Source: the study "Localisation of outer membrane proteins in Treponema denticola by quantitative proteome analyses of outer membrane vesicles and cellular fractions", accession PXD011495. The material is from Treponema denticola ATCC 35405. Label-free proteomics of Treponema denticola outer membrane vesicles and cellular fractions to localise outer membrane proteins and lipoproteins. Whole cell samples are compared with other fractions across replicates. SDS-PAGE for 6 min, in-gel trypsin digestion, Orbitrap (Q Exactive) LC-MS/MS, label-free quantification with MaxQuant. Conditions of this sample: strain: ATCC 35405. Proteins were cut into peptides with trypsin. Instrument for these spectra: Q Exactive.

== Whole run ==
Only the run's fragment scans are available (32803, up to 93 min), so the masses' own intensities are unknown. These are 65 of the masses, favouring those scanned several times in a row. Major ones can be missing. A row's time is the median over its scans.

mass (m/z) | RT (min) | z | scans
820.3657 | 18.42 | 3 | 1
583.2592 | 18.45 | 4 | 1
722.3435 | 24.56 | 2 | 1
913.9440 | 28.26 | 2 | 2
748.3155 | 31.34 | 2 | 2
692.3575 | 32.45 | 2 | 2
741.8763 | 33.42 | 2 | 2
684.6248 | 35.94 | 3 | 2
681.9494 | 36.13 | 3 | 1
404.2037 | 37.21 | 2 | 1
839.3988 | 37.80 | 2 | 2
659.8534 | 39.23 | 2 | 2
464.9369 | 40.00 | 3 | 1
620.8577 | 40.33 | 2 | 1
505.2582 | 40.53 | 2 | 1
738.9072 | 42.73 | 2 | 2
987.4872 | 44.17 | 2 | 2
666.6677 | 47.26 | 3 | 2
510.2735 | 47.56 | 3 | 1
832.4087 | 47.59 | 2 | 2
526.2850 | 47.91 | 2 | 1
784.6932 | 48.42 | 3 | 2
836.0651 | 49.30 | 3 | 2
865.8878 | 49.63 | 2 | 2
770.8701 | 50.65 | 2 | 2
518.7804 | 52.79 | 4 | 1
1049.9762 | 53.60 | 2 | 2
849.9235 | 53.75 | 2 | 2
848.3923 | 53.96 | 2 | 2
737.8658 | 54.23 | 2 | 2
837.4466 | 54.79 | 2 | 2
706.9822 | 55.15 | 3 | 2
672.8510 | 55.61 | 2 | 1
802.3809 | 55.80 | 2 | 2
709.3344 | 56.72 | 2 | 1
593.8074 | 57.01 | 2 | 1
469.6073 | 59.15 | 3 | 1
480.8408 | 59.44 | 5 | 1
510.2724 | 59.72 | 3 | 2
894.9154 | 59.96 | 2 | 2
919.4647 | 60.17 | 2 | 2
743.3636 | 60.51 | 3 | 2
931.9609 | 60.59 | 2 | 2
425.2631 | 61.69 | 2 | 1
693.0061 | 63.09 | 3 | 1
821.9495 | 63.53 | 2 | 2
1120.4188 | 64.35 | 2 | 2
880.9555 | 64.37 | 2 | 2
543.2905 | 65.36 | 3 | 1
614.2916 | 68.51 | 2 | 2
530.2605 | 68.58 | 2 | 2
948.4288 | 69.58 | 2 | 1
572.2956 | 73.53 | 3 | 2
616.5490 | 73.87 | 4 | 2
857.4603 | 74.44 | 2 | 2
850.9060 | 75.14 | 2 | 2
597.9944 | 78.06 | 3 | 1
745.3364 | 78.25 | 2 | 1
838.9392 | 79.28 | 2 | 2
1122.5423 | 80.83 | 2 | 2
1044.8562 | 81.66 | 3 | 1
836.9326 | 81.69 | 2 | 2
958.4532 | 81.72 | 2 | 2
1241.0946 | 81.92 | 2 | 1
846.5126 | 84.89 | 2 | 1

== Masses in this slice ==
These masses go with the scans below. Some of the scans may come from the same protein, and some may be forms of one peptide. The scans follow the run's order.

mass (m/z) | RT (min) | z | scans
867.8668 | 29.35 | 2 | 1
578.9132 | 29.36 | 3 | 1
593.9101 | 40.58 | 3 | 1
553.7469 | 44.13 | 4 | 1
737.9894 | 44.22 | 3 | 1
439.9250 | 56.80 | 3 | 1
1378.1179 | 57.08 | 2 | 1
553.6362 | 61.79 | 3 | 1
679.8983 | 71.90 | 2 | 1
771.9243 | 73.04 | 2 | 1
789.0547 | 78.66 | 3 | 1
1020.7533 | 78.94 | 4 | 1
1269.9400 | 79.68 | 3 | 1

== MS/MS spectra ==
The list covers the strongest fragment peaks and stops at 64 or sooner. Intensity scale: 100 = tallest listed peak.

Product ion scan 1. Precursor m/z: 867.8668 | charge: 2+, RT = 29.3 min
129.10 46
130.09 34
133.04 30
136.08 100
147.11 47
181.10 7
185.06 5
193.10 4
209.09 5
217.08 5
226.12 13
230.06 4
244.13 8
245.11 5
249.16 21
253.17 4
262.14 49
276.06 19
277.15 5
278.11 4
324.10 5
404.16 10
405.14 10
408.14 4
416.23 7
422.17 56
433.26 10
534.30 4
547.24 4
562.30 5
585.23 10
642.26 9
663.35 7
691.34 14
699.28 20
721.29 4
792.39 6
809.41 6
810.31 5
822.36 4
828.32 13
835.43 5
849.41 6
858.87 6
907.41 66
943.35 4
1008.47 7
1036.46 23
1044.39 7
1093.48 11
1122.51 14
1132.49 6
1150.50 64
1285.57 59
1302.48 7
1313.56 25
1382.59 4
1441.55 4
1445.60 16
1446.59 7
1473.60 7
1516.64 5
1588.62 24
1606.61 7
First choice: YLREETDEGGYC[Carbamidomethyl]DK, probability 99%
From: Surface antigen BspA, putative (TDE_2258, Q73KG0)
Identified fragments:
| m/z | ion |
|---|---|
| 147.11 | y1 |
| 262.14 | y2 |
| 422.17 | y3 |
| 585.23 | y4 |
| 642.26 | y5 |
| 699.28 | y6 |
| 828.32 | y7 |
| 943.35 | y8 |
| 1044.39 | y9 |
| 1302.48 | y11 |
| 277.15 | b2 |
| 433.26 | b3 |
| 562.30 | b4 |
| 691.34 | b5 |
| 792.39 | b6 |
| 907.41 | b7 |
| 1036.46 | b8 |
| 1093.48 | b9 |
| 547.24 | b9^2 |
| 1150.50 | b10 |
| 1313.56 | b11 |
| 1473.60 | b12 |
| 1588.62 | b13 |
| 129.10 | y1-18 |
| 130.09 | y1-17 |
| 244.13 | y2-18 |
| 245.11 | y2-17 |
| 404.16 | y3-18 |
| 405.14 | y3-17 |
| 810.31 | y7-18 |
| 1441.55 | y12-17 |
| 416.23 | b3-17 |
| 1132.49 | b10-18 |
| 249.16 | a2 |
| 534.30 | a4 |
| 663.35 | a5 |
| 1122.51 | a10 |
| 1285.57 | a11 |
| 1445.60 | a12 |
| 858.87 | precursor-18^2 |
| 217.08 | internal TD |
| 276.06 | internal C[Carbamidomethyl]D |
| 278.11 | internal GGY |
| 324.10 | internal YC[Carbamidomethyl] |
| 133.04 | imm C(cam) |
| 136.08 | imm Y |

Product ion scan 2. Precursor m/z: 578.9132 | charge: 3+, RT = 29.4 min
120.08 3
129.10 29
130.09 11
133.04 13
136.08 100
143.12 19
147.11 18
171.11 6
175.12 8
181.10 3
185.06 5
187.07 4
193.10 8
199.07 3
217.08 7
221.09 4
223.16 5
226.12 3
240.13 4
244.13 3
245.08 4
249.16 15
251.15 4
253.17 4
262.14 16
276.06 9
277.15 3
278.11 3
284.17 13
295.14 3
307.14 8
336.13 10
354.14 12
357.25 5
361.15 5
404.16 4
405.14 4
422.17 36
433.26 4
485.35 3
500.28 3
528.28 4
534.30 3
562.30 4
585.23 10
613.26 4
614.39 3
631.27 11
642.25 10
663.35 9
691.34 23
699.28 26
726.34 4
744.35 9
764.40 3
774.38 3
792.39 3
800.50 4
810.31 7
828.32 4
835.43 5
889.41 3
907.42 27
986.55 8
The same neutral mass as scan 1, at another charge and at about the same time. Shared peaks include scan 1's b7, y1, y2, y3, y4, y5, y6 and y7.
First choice: YLREETDEGGYC[Carbamidomethyl]DK, probability 99%
From: Surface antigen BspA, putative (TDE_2258, Q73KG0)
Identified fragments:
| m/z | ion |
|---|---|
| 147.11 | y1 |
| 262.14 | y2 |
| 422.17 | y3 |
| 585.23 | y4 |
| 642.25 | y5 |
| 699.28 | y6 |
| 828.32 | y7 |
| 277.15 | b2 |
| 433.26 | b3 |
| 562.30 | b4 |
| 691.34 | b5 |
| 792.39 | b6 |
| 907.42 | b7 |
| 129.10 | y1-18 |
| 130.09 | y1-17 |
| 244.13 | y2-18 |
| 404.16 | y3-18 |
| 405.14 | y3-17 |
| 810.31 | y7-18 |
| 774.38 | b6-18 |
| 889.41 | b7-18 |
| 249.16 | a2 |
| 534.30 | a4 |
| 663.35 | a5 |
| 764.40 | a6 |
| 187.07 | internal EG |
| 193.10 | internal GY-28 |
| 199.07 | internal TD-18 |
| 217.08 | internal TD |
| 221.09 | internal GY |
| 245.08 | internal DE |
| 276.06 | internal C[Carbamidomethyl]D |
| 278.11 | internal GGY |
| 528.28 | internal LREE |
| 133.04 | imm C(cam) |
| 136.08 | imm Y |

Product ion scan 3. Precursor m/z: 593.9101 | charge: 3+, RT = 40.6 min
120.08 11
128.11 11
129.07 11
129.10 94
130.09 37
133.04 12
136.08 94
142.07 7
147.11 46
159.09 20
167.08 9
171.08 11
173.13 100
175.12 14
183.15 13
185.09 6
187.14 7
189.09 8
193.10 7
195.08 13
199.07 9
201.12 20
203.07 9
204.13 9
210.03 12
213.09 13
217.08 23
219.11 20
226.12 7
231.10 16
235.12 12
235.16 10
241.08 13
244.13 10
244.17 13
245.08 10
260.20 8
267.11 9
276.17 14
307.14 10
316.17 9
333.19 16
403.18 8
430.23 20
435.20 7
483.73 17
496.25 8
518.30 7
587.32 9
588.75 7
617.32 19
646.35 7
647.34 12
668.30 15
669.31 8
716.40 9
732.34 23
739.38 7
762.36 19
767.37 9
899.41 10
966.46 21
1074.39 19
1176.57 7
First choice: EETDEGGYC[Carbamidomethyl]DKYWK, probability 90%
From: Surface antigen BspA, putative (TDE_2258, Q73KG0)
Identified fragments:
| m/z | ion |
|---|---|
| 147.11 | y1 |
| 333.19 | y2 |
| 496.25 | y3 |
| 739.38 | y5 |
| 899.41 | y6 |
| 129.10 | y1-18 |
| 130.09 | y1-17 |
| 316.17 | y2-17 |
| 241.08 | b2-18 |
| 231.10 | a2 |
| 133.04 | imm C(cam) |
| 136.08 | imm Y |
| 159.09 | imm W |

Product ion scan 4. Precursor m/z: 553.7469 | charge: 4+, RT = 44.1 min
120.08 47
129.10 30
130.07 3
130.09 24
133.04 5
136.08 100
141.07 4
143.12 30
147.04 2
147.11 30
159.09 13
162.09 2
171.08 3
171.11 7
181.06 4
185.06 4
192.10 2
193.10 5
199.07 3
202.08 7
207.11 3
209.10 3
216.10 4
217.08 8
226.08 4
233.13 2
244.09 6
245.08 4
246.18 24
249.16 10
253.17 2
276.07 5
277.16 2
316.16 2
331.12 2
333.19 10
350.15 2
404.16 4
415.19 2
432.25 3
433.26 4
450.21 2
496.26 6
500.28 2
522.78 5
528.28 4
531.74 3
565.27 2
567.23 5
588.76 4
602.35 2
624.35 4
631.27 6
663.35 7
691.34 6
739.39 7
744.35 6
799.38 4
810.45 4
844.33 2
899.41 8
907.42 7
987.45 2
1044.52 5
Compared with scan 3, the neutral mass is about 432.25 Da heavier. Recurring here: that scan's y1, y2, y3, y5 and y6.
First choice: YLREETDEGGYC[Carbamidomethyl]DKYWK, probability 99%
From: Surface antigen BspA, putative (TDE_2258, Q73KG0)
Identified fragments:
| m/z | ion |
|---|---|
| 147.11 | y1 |
| 333.19 | y2 |
| 496.26 | y3 |
| 624.35 | y4 |
| 739.39 | y5 |
| 899.41 | y6 |
| 450.21 | y6^2 |
| 531.74 | y7^2 |
| 588.76 | y9^2 |
| 277.16 | b2 |
| 433.26 | b3 |
| 691.34 | b5 |
| 907.42 | b7 |
| 129.10 | y1-18 |
| 130.09 | y1-17 |
| 316.16 | y2-17 |
| 249.16 | a2 |
| 663.35 | a5 |
| 199.07 | internal TD-18 |
| 217.08 | internal TD |
| 226.08 | internal EGG-18 |
| 244.09 | internal EGG |
| 245.08 | internal DE |
| 276.07 | internal C[Carbamidomethyl]D |
| 350.15 | internal YW |
| 404.16 | internal C[Carbamidomethyl]DK |
| 415.19 | internal REE |
| 528.28 | internal LREE |
| 567.23 | internal YC[Carbamidomethyl]DK |
| 133.04 | imm C(cam) |
| 136.08 | imm Y |
| 159.09 | imm W |

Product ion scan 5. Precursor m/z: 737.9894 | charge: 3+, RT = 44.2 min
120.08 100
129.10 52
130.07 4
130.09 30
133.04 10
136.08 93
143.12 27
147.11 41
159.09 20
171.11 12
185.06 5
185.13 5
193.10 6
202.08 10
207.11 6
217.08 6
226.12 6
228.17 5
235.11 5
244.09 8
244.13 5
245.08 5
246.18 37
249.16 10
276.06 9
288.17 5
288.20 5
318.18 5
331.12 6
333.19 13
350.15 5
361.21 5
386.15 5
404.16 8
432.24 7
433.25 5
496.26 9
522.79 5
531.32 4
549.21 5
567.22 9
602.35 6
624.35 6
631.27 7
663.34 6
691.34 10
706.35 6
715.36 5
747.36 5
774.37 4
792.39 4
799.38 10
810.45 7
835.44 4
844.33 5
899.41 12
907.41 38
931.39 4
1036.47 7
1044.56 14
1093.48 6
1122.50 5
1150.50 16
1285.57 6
Same neutral mass as scan 4, in a different charge state and at about the same time. Shared peaks include that scan's b3, b5, b7, y1, y2, y3, y4 and y6.
First choice: YLREETDEGGYC[Carbamidomethyl]DKYWK, probability 90%
From: Surface antigen BspA, putative (TDE_2258, Q73KG0)
Identified fragments:
| m/z | ion |
|---|---|
| 147.11 | y1 |
| 333.19 | y2 |
| 496.26 | y3 |
| 624.35 | y4 |
| 899.41 | y6 |
| 433.25 | b3 |
| 691.34 | b5 |
| 792.39 | b6 |
| 907.41 | b7 |
| 1036.47 | b8 |
| 1093.48 | b9 |
| 1150.50 | b10 |
| 129.10 | y1-18 |
| 130.09 | y1-17 |
| 774.37 | b6-18 |
| 931.39 | b15-18^2 |
| 249.16 | a2 |
| 663.34 | a5 |
| 1122.50 | a10 |
| 217.08 | internal TD |
| 244.09 | internal EGG |
| 244.13 | internal DK |
| 245.08 | internal DE |
| 276.06 | internal C[Carbamidomethyl]D |
| 350.15 | internal YW |
| 404.16 | internal C[Carbamidomethyl]DK |
| 567.22 | internal YC[Carbamidomethyl]DK |
| 133.04 | imm C(cam) |
| 136.08 | imm Y |
| 159.09 | imm W |
Probable co-eluting peptide: GLFSNEAGM[Oxidation]GSTPHAHAVADVK (3+), giving b2 171.11, y2 246.18, b3 318.18, y3 361.21, y4 432.24, y6 602.35, y8 810.45, y10 1044.56

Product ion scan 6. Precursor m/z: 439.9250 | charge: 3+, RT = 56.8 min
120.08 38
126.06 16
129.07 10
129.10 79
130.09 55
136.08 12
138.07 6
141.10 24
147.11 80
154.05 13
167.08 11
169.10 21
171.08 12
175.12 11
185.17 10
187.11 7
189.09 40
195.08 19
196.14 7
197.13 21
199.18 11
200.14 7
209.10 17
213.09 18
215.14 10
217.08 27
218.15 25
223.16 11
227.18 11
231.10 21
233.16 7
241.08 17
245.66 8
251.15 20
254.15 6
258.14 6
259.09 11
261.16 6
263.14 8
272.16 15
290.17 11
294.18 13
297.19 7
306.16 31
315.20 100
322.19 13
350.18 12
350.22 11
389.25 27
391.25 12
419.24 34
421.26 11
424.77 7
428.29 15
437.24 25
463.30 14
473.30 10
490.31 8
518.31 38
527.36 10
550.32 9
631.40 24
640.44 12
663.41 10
First choice: EELPAHLVIPAK picked at isotope +1, probability 99%
From: Surface antigen BspA, putative (TDE_2258, Q73KG0)
Identified fragments:
| m/z | ion |
|---|---|
| 147.11 | y1 |
| 218.15 | y2 |
| 315.20 | y3 |
| 428.29 | y4 |
| 527.36 | y5 |
| 640.44 | y6 |
| 389.25 | y7^2 |
| 424.77 | y8^2 |
| 473.30 | y9^2 |
| 259.09 | b2 |
| 129.10 | y1-18 |
| 130.09 | y1-17 |
| 200.14 | y2-18 |
| 297.19 | y3-18 |
| 241.08 | b2-18 |
| 231.10 | a2 |
| 306.16 | internal PAH |
| 322.19 | internal AHL |
| 419.24 | internal LPAH |
| 421.26 | internal AHLV |
| 463.30 | internal HLVI |
| 518.31 | internal PAHLV |
| 631.40 | internal PAHLVI |

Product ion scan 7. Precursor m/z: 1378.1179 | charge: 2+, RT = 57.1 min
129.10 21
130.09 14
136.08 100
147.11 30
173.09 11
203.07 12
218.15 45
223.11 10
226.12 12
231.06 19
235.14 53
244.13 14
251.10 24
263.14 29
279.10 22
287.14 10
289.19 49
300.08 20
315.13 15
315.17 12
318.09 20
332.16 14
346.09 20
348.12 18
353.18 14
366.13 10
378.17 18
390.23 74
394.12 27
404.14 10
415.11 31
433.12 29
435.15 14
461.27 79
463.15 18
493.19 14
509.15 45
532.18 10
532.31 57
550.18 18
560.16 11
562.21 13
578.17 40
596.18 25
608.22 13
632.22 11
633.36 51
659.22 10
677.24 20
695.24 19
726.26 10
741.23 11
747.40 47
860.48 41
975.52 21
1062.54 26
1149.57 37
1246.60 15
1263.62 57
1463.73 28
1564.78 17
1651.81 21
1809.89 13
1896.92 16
First choice: VYDDDSYSGTSTSINSSDLNTAATAAK picked at isotope +1, probability 99%
From: Surface antigen BspA, putative (TDE_2258, Q73KG0)
Identified fragments:
| m/z | ion |
|---|---|
| 147.11 | y1 |
| 218.15 | y2 |
| 289.19 | y3 |
| 390.23 | y4 |
| 461.27 | y5 |
| 532.31 | y6 |
| 633.36 | y7 |
| 747.40 | y8 |
| 860.48 | y9 |
| 975.52 | y10 |
| 1062.54 | y11 |
| 1149.57 | y12 |
| 1263.62 | y13 |
| 1463.73 | y15 |
| 1564.78 | y16 |
| 1651.81 | y17 |
| 1809.89 | y19 |
| 1896.92 | y20 |
| 263.14 | b2 |
| 378.17 | b3 |
| 493.19 | b4 |
| 608.22 | b5 |
| 129.10 | y1-18 |
| 130.09 | y1-17 |
| 1246.60 | y13-17 |
| 677.24 | b6-18 |
| 235.14 | a2 |
| 173.09 | internal TA |
| 203.07 | internal DS |
| 223.11 | internal SY-28 |
| 226.12 | internal TAA-18 |
| 231.06 | internal DD |
| 244.13 | internal TAA |
| 251.10 | internal SY |
| 279.10 | internal YD |
| 287.14 | internal NTA |
| 300.08 | internal DDS-18 |
| 315.17 | internal SIN |
| 318.09 | internal DDS |
| 346.09 | internal DDD |
| 348.12 | internal DSY-18 |
| 366.13 | internal DSY |
| 394.12 | internal YDD |
| 404.14 | internal NSSD |
| 433.12 | internal DDDS |
| 509.15 | internal YDDD |
| 136.08 | imm Y |

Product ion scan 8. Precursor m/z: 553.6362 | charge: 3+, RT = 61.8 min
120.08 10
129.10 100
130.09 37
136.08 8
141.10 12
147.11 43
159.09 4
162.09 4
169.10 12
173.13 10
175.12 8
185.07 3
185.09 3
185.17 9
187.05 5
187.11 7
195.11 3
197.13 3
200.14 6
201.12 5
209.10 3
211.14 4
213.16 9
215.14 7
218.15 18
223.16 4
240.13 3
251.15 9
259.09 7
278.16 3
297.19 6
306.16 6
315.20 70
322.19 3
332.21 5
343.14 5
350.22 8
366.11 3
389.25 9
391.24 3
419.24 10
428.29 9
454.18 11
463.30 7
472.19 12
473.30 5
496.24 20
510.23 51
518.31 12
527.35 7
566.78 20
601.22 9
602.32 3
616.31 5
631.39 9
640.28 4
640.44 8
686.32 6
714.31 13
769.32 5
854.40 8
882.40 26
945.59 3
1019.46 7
First choice: C[Pyro-carbamidomethyl]AKEELPAHLVIPAK, probability 70% or something else, probability 30%
From: Surface antigen BspA, putative (TDE_2258, Q73KG0), if the peptide is right
Identified fragments:
| m/z | ion |
|---|---|
| 147.11 | y1 |
| 218.15 | y2 |
| 315.20 | y3 |
| 428.29 | y4 |
| 527.35 | y5 |
| 640.44 | y6 |
| 389.25 | y7^2 |
| 945.59 | y9 |
| 473.30 | y9^2 |
| 343.14 | b3 |
| 472.19 | b4 |
| 601.22 | b5 |
| 714.31 | b6 |
| 882.40 | b8 |
| 1019.46 | b9 |
| 510.23 | b9^2 |
| 566.78 | b10^2 |
| 616.31 | b11^2 |
| 129.10 | y1-18 |
| 130.09 | y1-17 |
| 200.14 | y2-18 |
| 201.12 | y2-17 |
| 297.19 | y3-18 |
| 454.18 | b4-18 |
| 187.05 | a2 |
| 686.32 | a6 |
| 854.40 | a8 |
| 141.10 | internal PA-28 |
| 169.10 | internal PA |
| 185.17 | internal LV-28 |
| 209.10 | internal AH |
| 211.14 | internal LP |
| 213.16 | internal LV |
| 223.16 | internal HL-28 |
| 251.15 | internal HL |
| 259.09 | internal EE |
| 306.16 | internal PAH |
| 322.19 | internal AHL |
| 350.22 | internal HLV |
| 419.24 | internal LPAH |
| 463.30 | internal HLVI |
| 518.31 | internal PAHLV |
| 631.39 | internal PAHLVI |

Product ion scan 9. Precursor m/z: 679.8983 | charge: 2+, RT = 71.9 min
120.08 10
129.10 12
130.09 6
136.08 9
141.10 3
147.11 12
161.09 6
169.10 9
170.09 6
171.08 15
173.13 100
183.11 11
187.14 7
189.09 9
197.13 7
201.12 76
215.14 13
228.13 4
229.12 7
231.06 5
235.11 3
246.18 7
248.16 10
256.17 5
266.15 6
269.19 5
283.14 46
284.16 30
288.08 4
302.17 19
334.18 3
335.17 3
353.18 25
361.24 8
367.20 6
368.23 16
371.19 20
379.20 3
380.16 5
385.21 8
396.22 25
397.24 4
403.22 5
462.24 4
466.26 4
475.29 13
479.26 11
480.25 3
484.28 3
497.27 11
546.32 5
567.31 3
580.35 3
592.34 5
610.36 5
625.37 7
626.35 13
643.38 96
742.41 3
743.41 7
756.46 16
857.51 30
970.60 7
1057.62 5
First choice: SLTSITLPANLTK, probability 99%
From: Surface antigen BspA, putative (TDE_2258, Q73KG0)
Identified fragments:
| m/z | ion |
|---|---|
| 147.11 | y1 |
| 248.16 | y2 |
| 361.24 | y3 |
| 475.29 | y4 |
| 546.32 | y5 |
| 643.38 | y6 |
| 756.46 | y7 |
| 857.51 | y8 |
| 970.60 | y9 |
| 1057.62 | y10 |
| 201.12 | b2 |
| 302.17 | b3 |
| 129.10 | y1-18 |
| 130.09 | y1-17 |
| 625.37 | y6-18 |
| 626.35 | y6-17 |
| 183.11 | b2-18 |
| 284.16 | b3-18 |
| 371.19 | b4-18 |
| 484.28 | b5-18 |
| 173.13 | a2 |
| 141.10 | internal PA-28 |
| 161.09 | internal TS-28 |
| 169.10 | internal PA |
| 171.08 | internal TS-18 |
| 187.14 | internal LT-28 |
| 189.09 | internal TS |
| 197.13 | internal LT-18 |
| 215.14 | internal LT |
| 228.13 | internal NL |
| 283.14 | internal PAN |
| 396.22 | internal LPAN |
| 497.27 | internal PANLT |

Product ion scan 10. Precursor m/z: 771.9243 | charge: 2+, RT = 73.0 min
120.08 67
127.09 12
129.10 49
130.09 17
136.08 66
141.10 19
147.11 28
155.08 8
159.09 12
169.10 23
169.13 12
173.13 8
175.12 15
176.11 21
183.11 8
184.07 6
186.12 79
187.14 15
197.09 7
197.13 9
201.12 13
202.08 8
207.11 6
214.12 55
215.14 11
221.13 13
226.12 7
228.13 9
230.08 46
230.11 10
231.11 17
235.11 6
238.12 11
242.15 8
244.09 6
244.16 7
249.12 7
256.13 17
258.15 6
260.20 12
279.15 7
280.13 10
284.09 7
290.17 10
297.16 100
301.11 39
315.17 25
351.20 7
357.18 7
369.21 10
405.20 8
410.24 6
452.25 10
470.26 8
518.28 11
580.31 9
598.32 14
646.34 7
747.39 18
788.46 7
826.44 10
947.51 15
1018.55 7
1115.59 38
First choice: NVTLPASLTQIDE[Methyl]K, probability 75% or NVTLPASLTQID[Methyl]EK, probability 15%
The site of the modification is ambiguous.
From: Surface antigen BspA, putative (TDE_2258, Q73KG0)
Identified fragments, taking the likeliest candidate:
| m/z | ion |
|---|---|
| 147.11 | y1 |
| 290.17 | y2 |
| 405.20 | y3 |
| 518.28 | y4 |
| 646.34 | y5 |
| 747.39 | y6 |
| 947.51 | y8 |
| 1018.55 | y9 |
| 1115.59 | y10 |
| 214.12 | b2 |
| 315.17 | b3 |
| 129.10 | y1-18 |
| 130.09 | y1-17 |
| 197.09 | b2-17 |
| 297.16 | b3-18 |
| 410.24 | b4-18 |
| 186.12 | a2 |
| 238.12 | internal PAS-18 |
| 256.13 | internal PAS |
| 357.18 | internal QID |
| 369.21 | internal LPAS |
| 470.26 | internal PASLT |
| 598.32 | internal PASLTQ |

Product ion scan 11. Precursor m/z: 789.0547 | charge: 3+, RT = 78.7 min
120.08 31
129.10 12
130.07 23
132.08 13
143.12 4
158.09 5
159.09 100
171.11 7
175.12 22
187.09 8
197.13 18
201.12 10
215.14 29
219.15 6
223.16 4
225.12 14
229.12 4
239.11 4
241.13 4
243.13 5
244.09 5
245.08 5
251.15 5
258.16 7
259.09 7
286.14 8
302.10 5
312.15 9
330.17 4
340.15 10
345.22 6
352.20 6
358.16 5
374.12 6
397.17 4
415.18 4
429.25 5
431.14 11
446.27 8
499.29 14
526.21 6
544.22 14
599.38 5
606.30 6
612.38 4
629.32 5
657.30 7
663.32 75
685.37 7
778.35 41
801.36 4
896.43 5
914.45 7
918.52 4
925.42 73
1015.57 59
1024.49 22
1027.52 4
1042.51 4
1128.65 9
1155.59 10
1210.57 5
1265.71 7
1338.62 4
First choice: IGDEEIKEIGAWVFDGC[Carbamidomethyl]TGLR, probability 99%
From: Surface antigen BspA, putative (TDE_2258, Q73KG0)
Identified fragments:
| m/z | ion |
|---|---|
| 175.12 | y1 |
| 345.22 | y3 |
| 446.27 | y4 |
| 606.30 | y5 |
| 663.32 | y6 |
| 778.35 | y7 |
| 925.42 | y8 |
| 1024.49 | y9 |
| 1210.57 | y10 |
| 1338.62 | y12 |
| 171.11 | b2 |
| 286.14 | b3 |
| 415.18 | b4 |
| 544.22 | b5 |
| 914.45 | b8 |
| 1027.52 | b9 |
| 1155.59 | b11 |
| 158.09 | y1-17 |
| 429.25 | y4-17 |
| 397.17 | b4-18 |
| 526.21 | b5-18 |
| 896.43 | b8-18 |
| 143.12 | a2 |
| 215.14 | internal EI-28 |
| 225.12 | internal EI-18 |
| 243.13 | internal EI |
| 245.08 | internal DE |
| 259.09 | internal EE |
| 302.10 | internal GDE |
| 374.12 | internal DEE |
| 431.14 | internal GDEE |
| 120.08 | imm F |
| 159.09 | imm W |

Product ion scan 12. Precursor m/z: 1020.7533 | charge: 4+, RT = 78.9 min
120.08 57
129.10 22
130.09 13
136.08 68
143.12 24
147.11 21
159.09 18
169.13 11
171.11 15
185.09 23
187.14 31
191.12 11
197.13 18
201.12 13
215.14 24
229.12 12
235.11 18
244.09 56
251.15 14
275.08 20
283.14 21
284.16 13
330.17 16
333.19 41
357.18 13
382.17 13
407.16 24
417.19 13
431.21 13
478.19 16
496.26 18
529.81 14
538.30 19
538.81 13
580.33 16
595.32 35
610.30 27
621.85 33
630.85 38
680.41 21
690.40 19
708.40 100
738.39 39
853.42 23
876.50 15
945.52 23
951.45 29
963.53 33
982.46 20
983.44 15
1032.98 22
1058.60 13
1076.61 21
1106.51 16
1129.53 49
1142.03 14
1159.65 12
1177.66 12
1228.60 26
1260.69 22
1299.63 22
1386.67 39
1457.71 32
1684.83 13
First choice: GLTSVHLPASLTTIDQYAFYGC[Carbamidomethyl]GGLASAVFEDKNYWK, probability 99%
From: Surface antigen BspA, putative (TDE_2258, Q73KG0)
Identified fragments:
| m/z | ion |
|---|---|
| 147.11 | y1 |
| 333.19 | y2 |
| 496.26 | y3 |
| 610.30 | y4 |
| 738.39 | y5 |
| 853.42 | y6 |
| 982.46 | y7 |
| 1129.53 | y8 |
| 1228.60 | y9 |
| 1299.63 | y10 |
| 1386.67 | y11 |
| 1457.71 | y12 |
| 1684.83 | y15 |
| 951.45 | y17^2 |
| 1032.98 | y18^2 |
| 1106.51 | y19^2 |
| 1142.03 | y20^2 |
| 171.11 | b2 |
| 595.32 | b6 |
| 708.40 | b7 |
| 876.50 | b9 |
| 963.53 | b10 |
| 1076.61 | b11 |
| 538.81 | b11^2 |
| 1177.66 | b12 |
| 129.10 | y1-18 |
| 130.09 | y1-17 |
| 690.40 | b7-18 |
| 945.52 | b10-18 |
| 1058.60 | b11-18 |
| 529.81 | b11-18^2 |
| 1159.65 | b12-18 |
| 580.33 | b12-18^2 |
| 1260.69 | b13-18 |
| 630.85 | b13-18^2 |
| 143.12 | a2 |
| 680.41 | a7 |
| 187.14 | internal LT-28 |
| 197.13 | internal LT-18 |
| 201.12 | internal SL |
| 215.14 | internal LT |
| 229.12 | internal ID |
| 235.11 | internal YA |
| 244.09 | internal DQ |
| 251.15 | internal HL |
| 275.08 | internal GC[Carbamidomethyl]G |
| 330.17 | internal TID |
| 357.18 | internal IDQ |
| 382.17 | internal YAF |
| 407.16 | internal DQY |
| 431.21 | internal TTID |
| 478.19 | internal DQYA |
| 120.08 | imm F |
| 136.08 | imm Y |
| 159.09 | imm W |

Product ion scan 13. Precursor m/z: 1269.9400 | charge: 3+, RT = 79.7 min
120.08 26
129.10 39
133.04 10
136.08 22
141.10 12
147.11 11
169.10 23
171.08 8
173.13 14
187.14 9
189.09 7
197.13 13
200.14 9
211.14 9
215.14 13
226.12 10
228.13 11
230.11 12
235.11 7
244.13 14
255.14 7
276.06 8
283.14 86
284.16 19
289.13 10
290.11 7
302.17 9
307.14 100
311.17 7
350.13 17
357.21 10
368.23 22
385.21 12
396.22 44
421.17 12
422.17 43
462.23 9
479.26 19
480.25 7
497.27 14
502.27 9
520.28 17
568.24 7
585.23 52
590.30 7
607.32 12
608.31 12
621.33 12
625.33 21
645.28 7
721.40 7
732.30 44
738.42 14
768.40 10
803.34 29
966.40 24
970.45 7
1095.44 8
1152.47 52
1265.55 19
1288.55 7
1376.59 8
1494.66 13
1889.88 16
First choice: IDKYTFSDC[Carbamidomethyl]TGLTSITLPANLTQIGEYAFYDC[Carbamidomethyl]K picked at isotope +2, probability 99%
From: Surface antigen BspA, putative (TDE_2258, Q73KG0)
Identified fragments:
| m/z | ion |
|---|---|
| 147.11 | y1 |
| 307.14 | y2 |
| 422.17 | y3 |
| 585.23 | y4 |
| 732.30 | y5 |
| 803.34 | y6 |
| 966.40 | y7 |
| 1095.44 | y8 |
| 1152.47 | y9 |
| 1265.55 | y10 |
| 1494.66 | y12 |
| 1889.88 | y16 |
| 357.21 | b3 |
| 520.28 | b4 |
| 621.33 | b5 |
| 768.40 | b6 |
| 970.45 | b8 |
| 1288.55 | b11 |
| 129.10 | y1-18 |
| 289.13 | y2-18 |
| 290.11 | y2-17 |
| 1376.59 | y11-17 |
| 502.27 | b4-18 |
| 141.10 | internal PA-28 |
| 169.10 | internal PA |
| 171.08 | internal TS-18 |
| 187.14 | internal LT-28 |
| 189.09 | internal TS |
| 197.13 | internal LT-18 |
| 200.14 | internal NL-28 |
| 211.14 | internal LP |
| 215.14 | internal LT |
| 228.13 | internal NL |
| 230.11 | internal TQ |
| 235.11 | internal FS |
| 244.13 | internal DK |
| 276.06 | internal DC[Carbamidomethyl] |
| 283.14 | internal PAN |
| 302.17 | internal LTS |
| 350.13 | internal FSD |
| 396.22 | internal LPAN |
| 421.17 | internal GEYA |
| 497.27 | internal PANLT |
| 625.33 | internal PANLTQ |
| 120.08 | imm F |
| 133.04 | imm C(cam) |
| 136.08 | imm Y |

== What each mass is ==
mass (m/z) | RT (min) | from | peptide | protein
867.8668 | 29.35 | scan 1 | YLREETDEGGYC[Carbamidomethyl]DK | Surface antigen BspA, putative (Q73KG0)
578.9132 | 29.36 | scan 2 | YLREETDEGGYC[Carbamidomethyl]DK | Surface antigen BspA, putative (Q73KG0)
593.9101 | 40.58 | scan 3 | EETDEGGYC[Carbamidomethyl]DKYWK | Surface antigen BspA, putative (Q73KG0)
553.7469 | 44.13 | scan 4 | YLREETDEGGYC[Carbamidomethyl]DKYWK | Surface antigen BspA, putative (Q73KG0)
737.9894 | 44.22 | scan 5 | YLREETDEGGYC[Carbamidomethyl]DKYWK | Surface antigen BspA, putative (Q73KG0)
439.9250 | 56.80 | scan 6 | EELPAHLVIPAK picked at isotope +1 | Surface antigen BspA, putative (Q73KG0)
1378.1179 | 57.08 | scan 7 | VYDDDSYSGTSTSINSSDLNTAATAAK picked at isotope +1 | Surface antigen BspA, putative (Q73KG0)
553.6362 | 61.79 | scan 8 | C[Pyro-carbamidomethyl]AKEELPAHLVIPAK (uncertain) | Surface antigen BspA, putative (Q73KG0), if the peptide is right
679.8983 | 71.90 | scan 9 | SLTSITLPANLTK | Surface antigen BspA, putative (Q73KG0)
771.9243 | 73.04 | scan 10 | NVTLPASLTQIDE[Methyl]K (site uncertain) | Surface antigen BspA, putative (Q73KG0)
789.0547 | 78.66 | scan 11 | IGDEEIKEIGAWVFDGC[Carbamidomethyl]TGLR | Surface antigen BspA, putative (Q73KG0)
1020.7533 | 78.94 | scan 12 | GLTSVHLPASLTTIDQYAFYGC[Carbamidomethyl]GGLASAVFEDKNYWK | Surface antigen BspA, putative (Q73KG0)
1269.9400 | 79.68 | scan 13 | IDKYTFSDC[Carbamidomethyl]TGLTSITLPANLTQIGEYAFYDC[Carbamidomethyl]K picked at isotope +2 | Surface antigen BspA, putative (Q73KG0)

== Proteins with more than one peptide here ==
- Scans 1, 2, 3, 4, 5, 6, 7, 9, 10, 11, 12 and 13: 10 peptides of Surface antigen BspA, putative (TDE_2258, Q73KG0). These scans cover residues 78-124 and 227-353 of its 355 residues. Scan 8 may belong here too.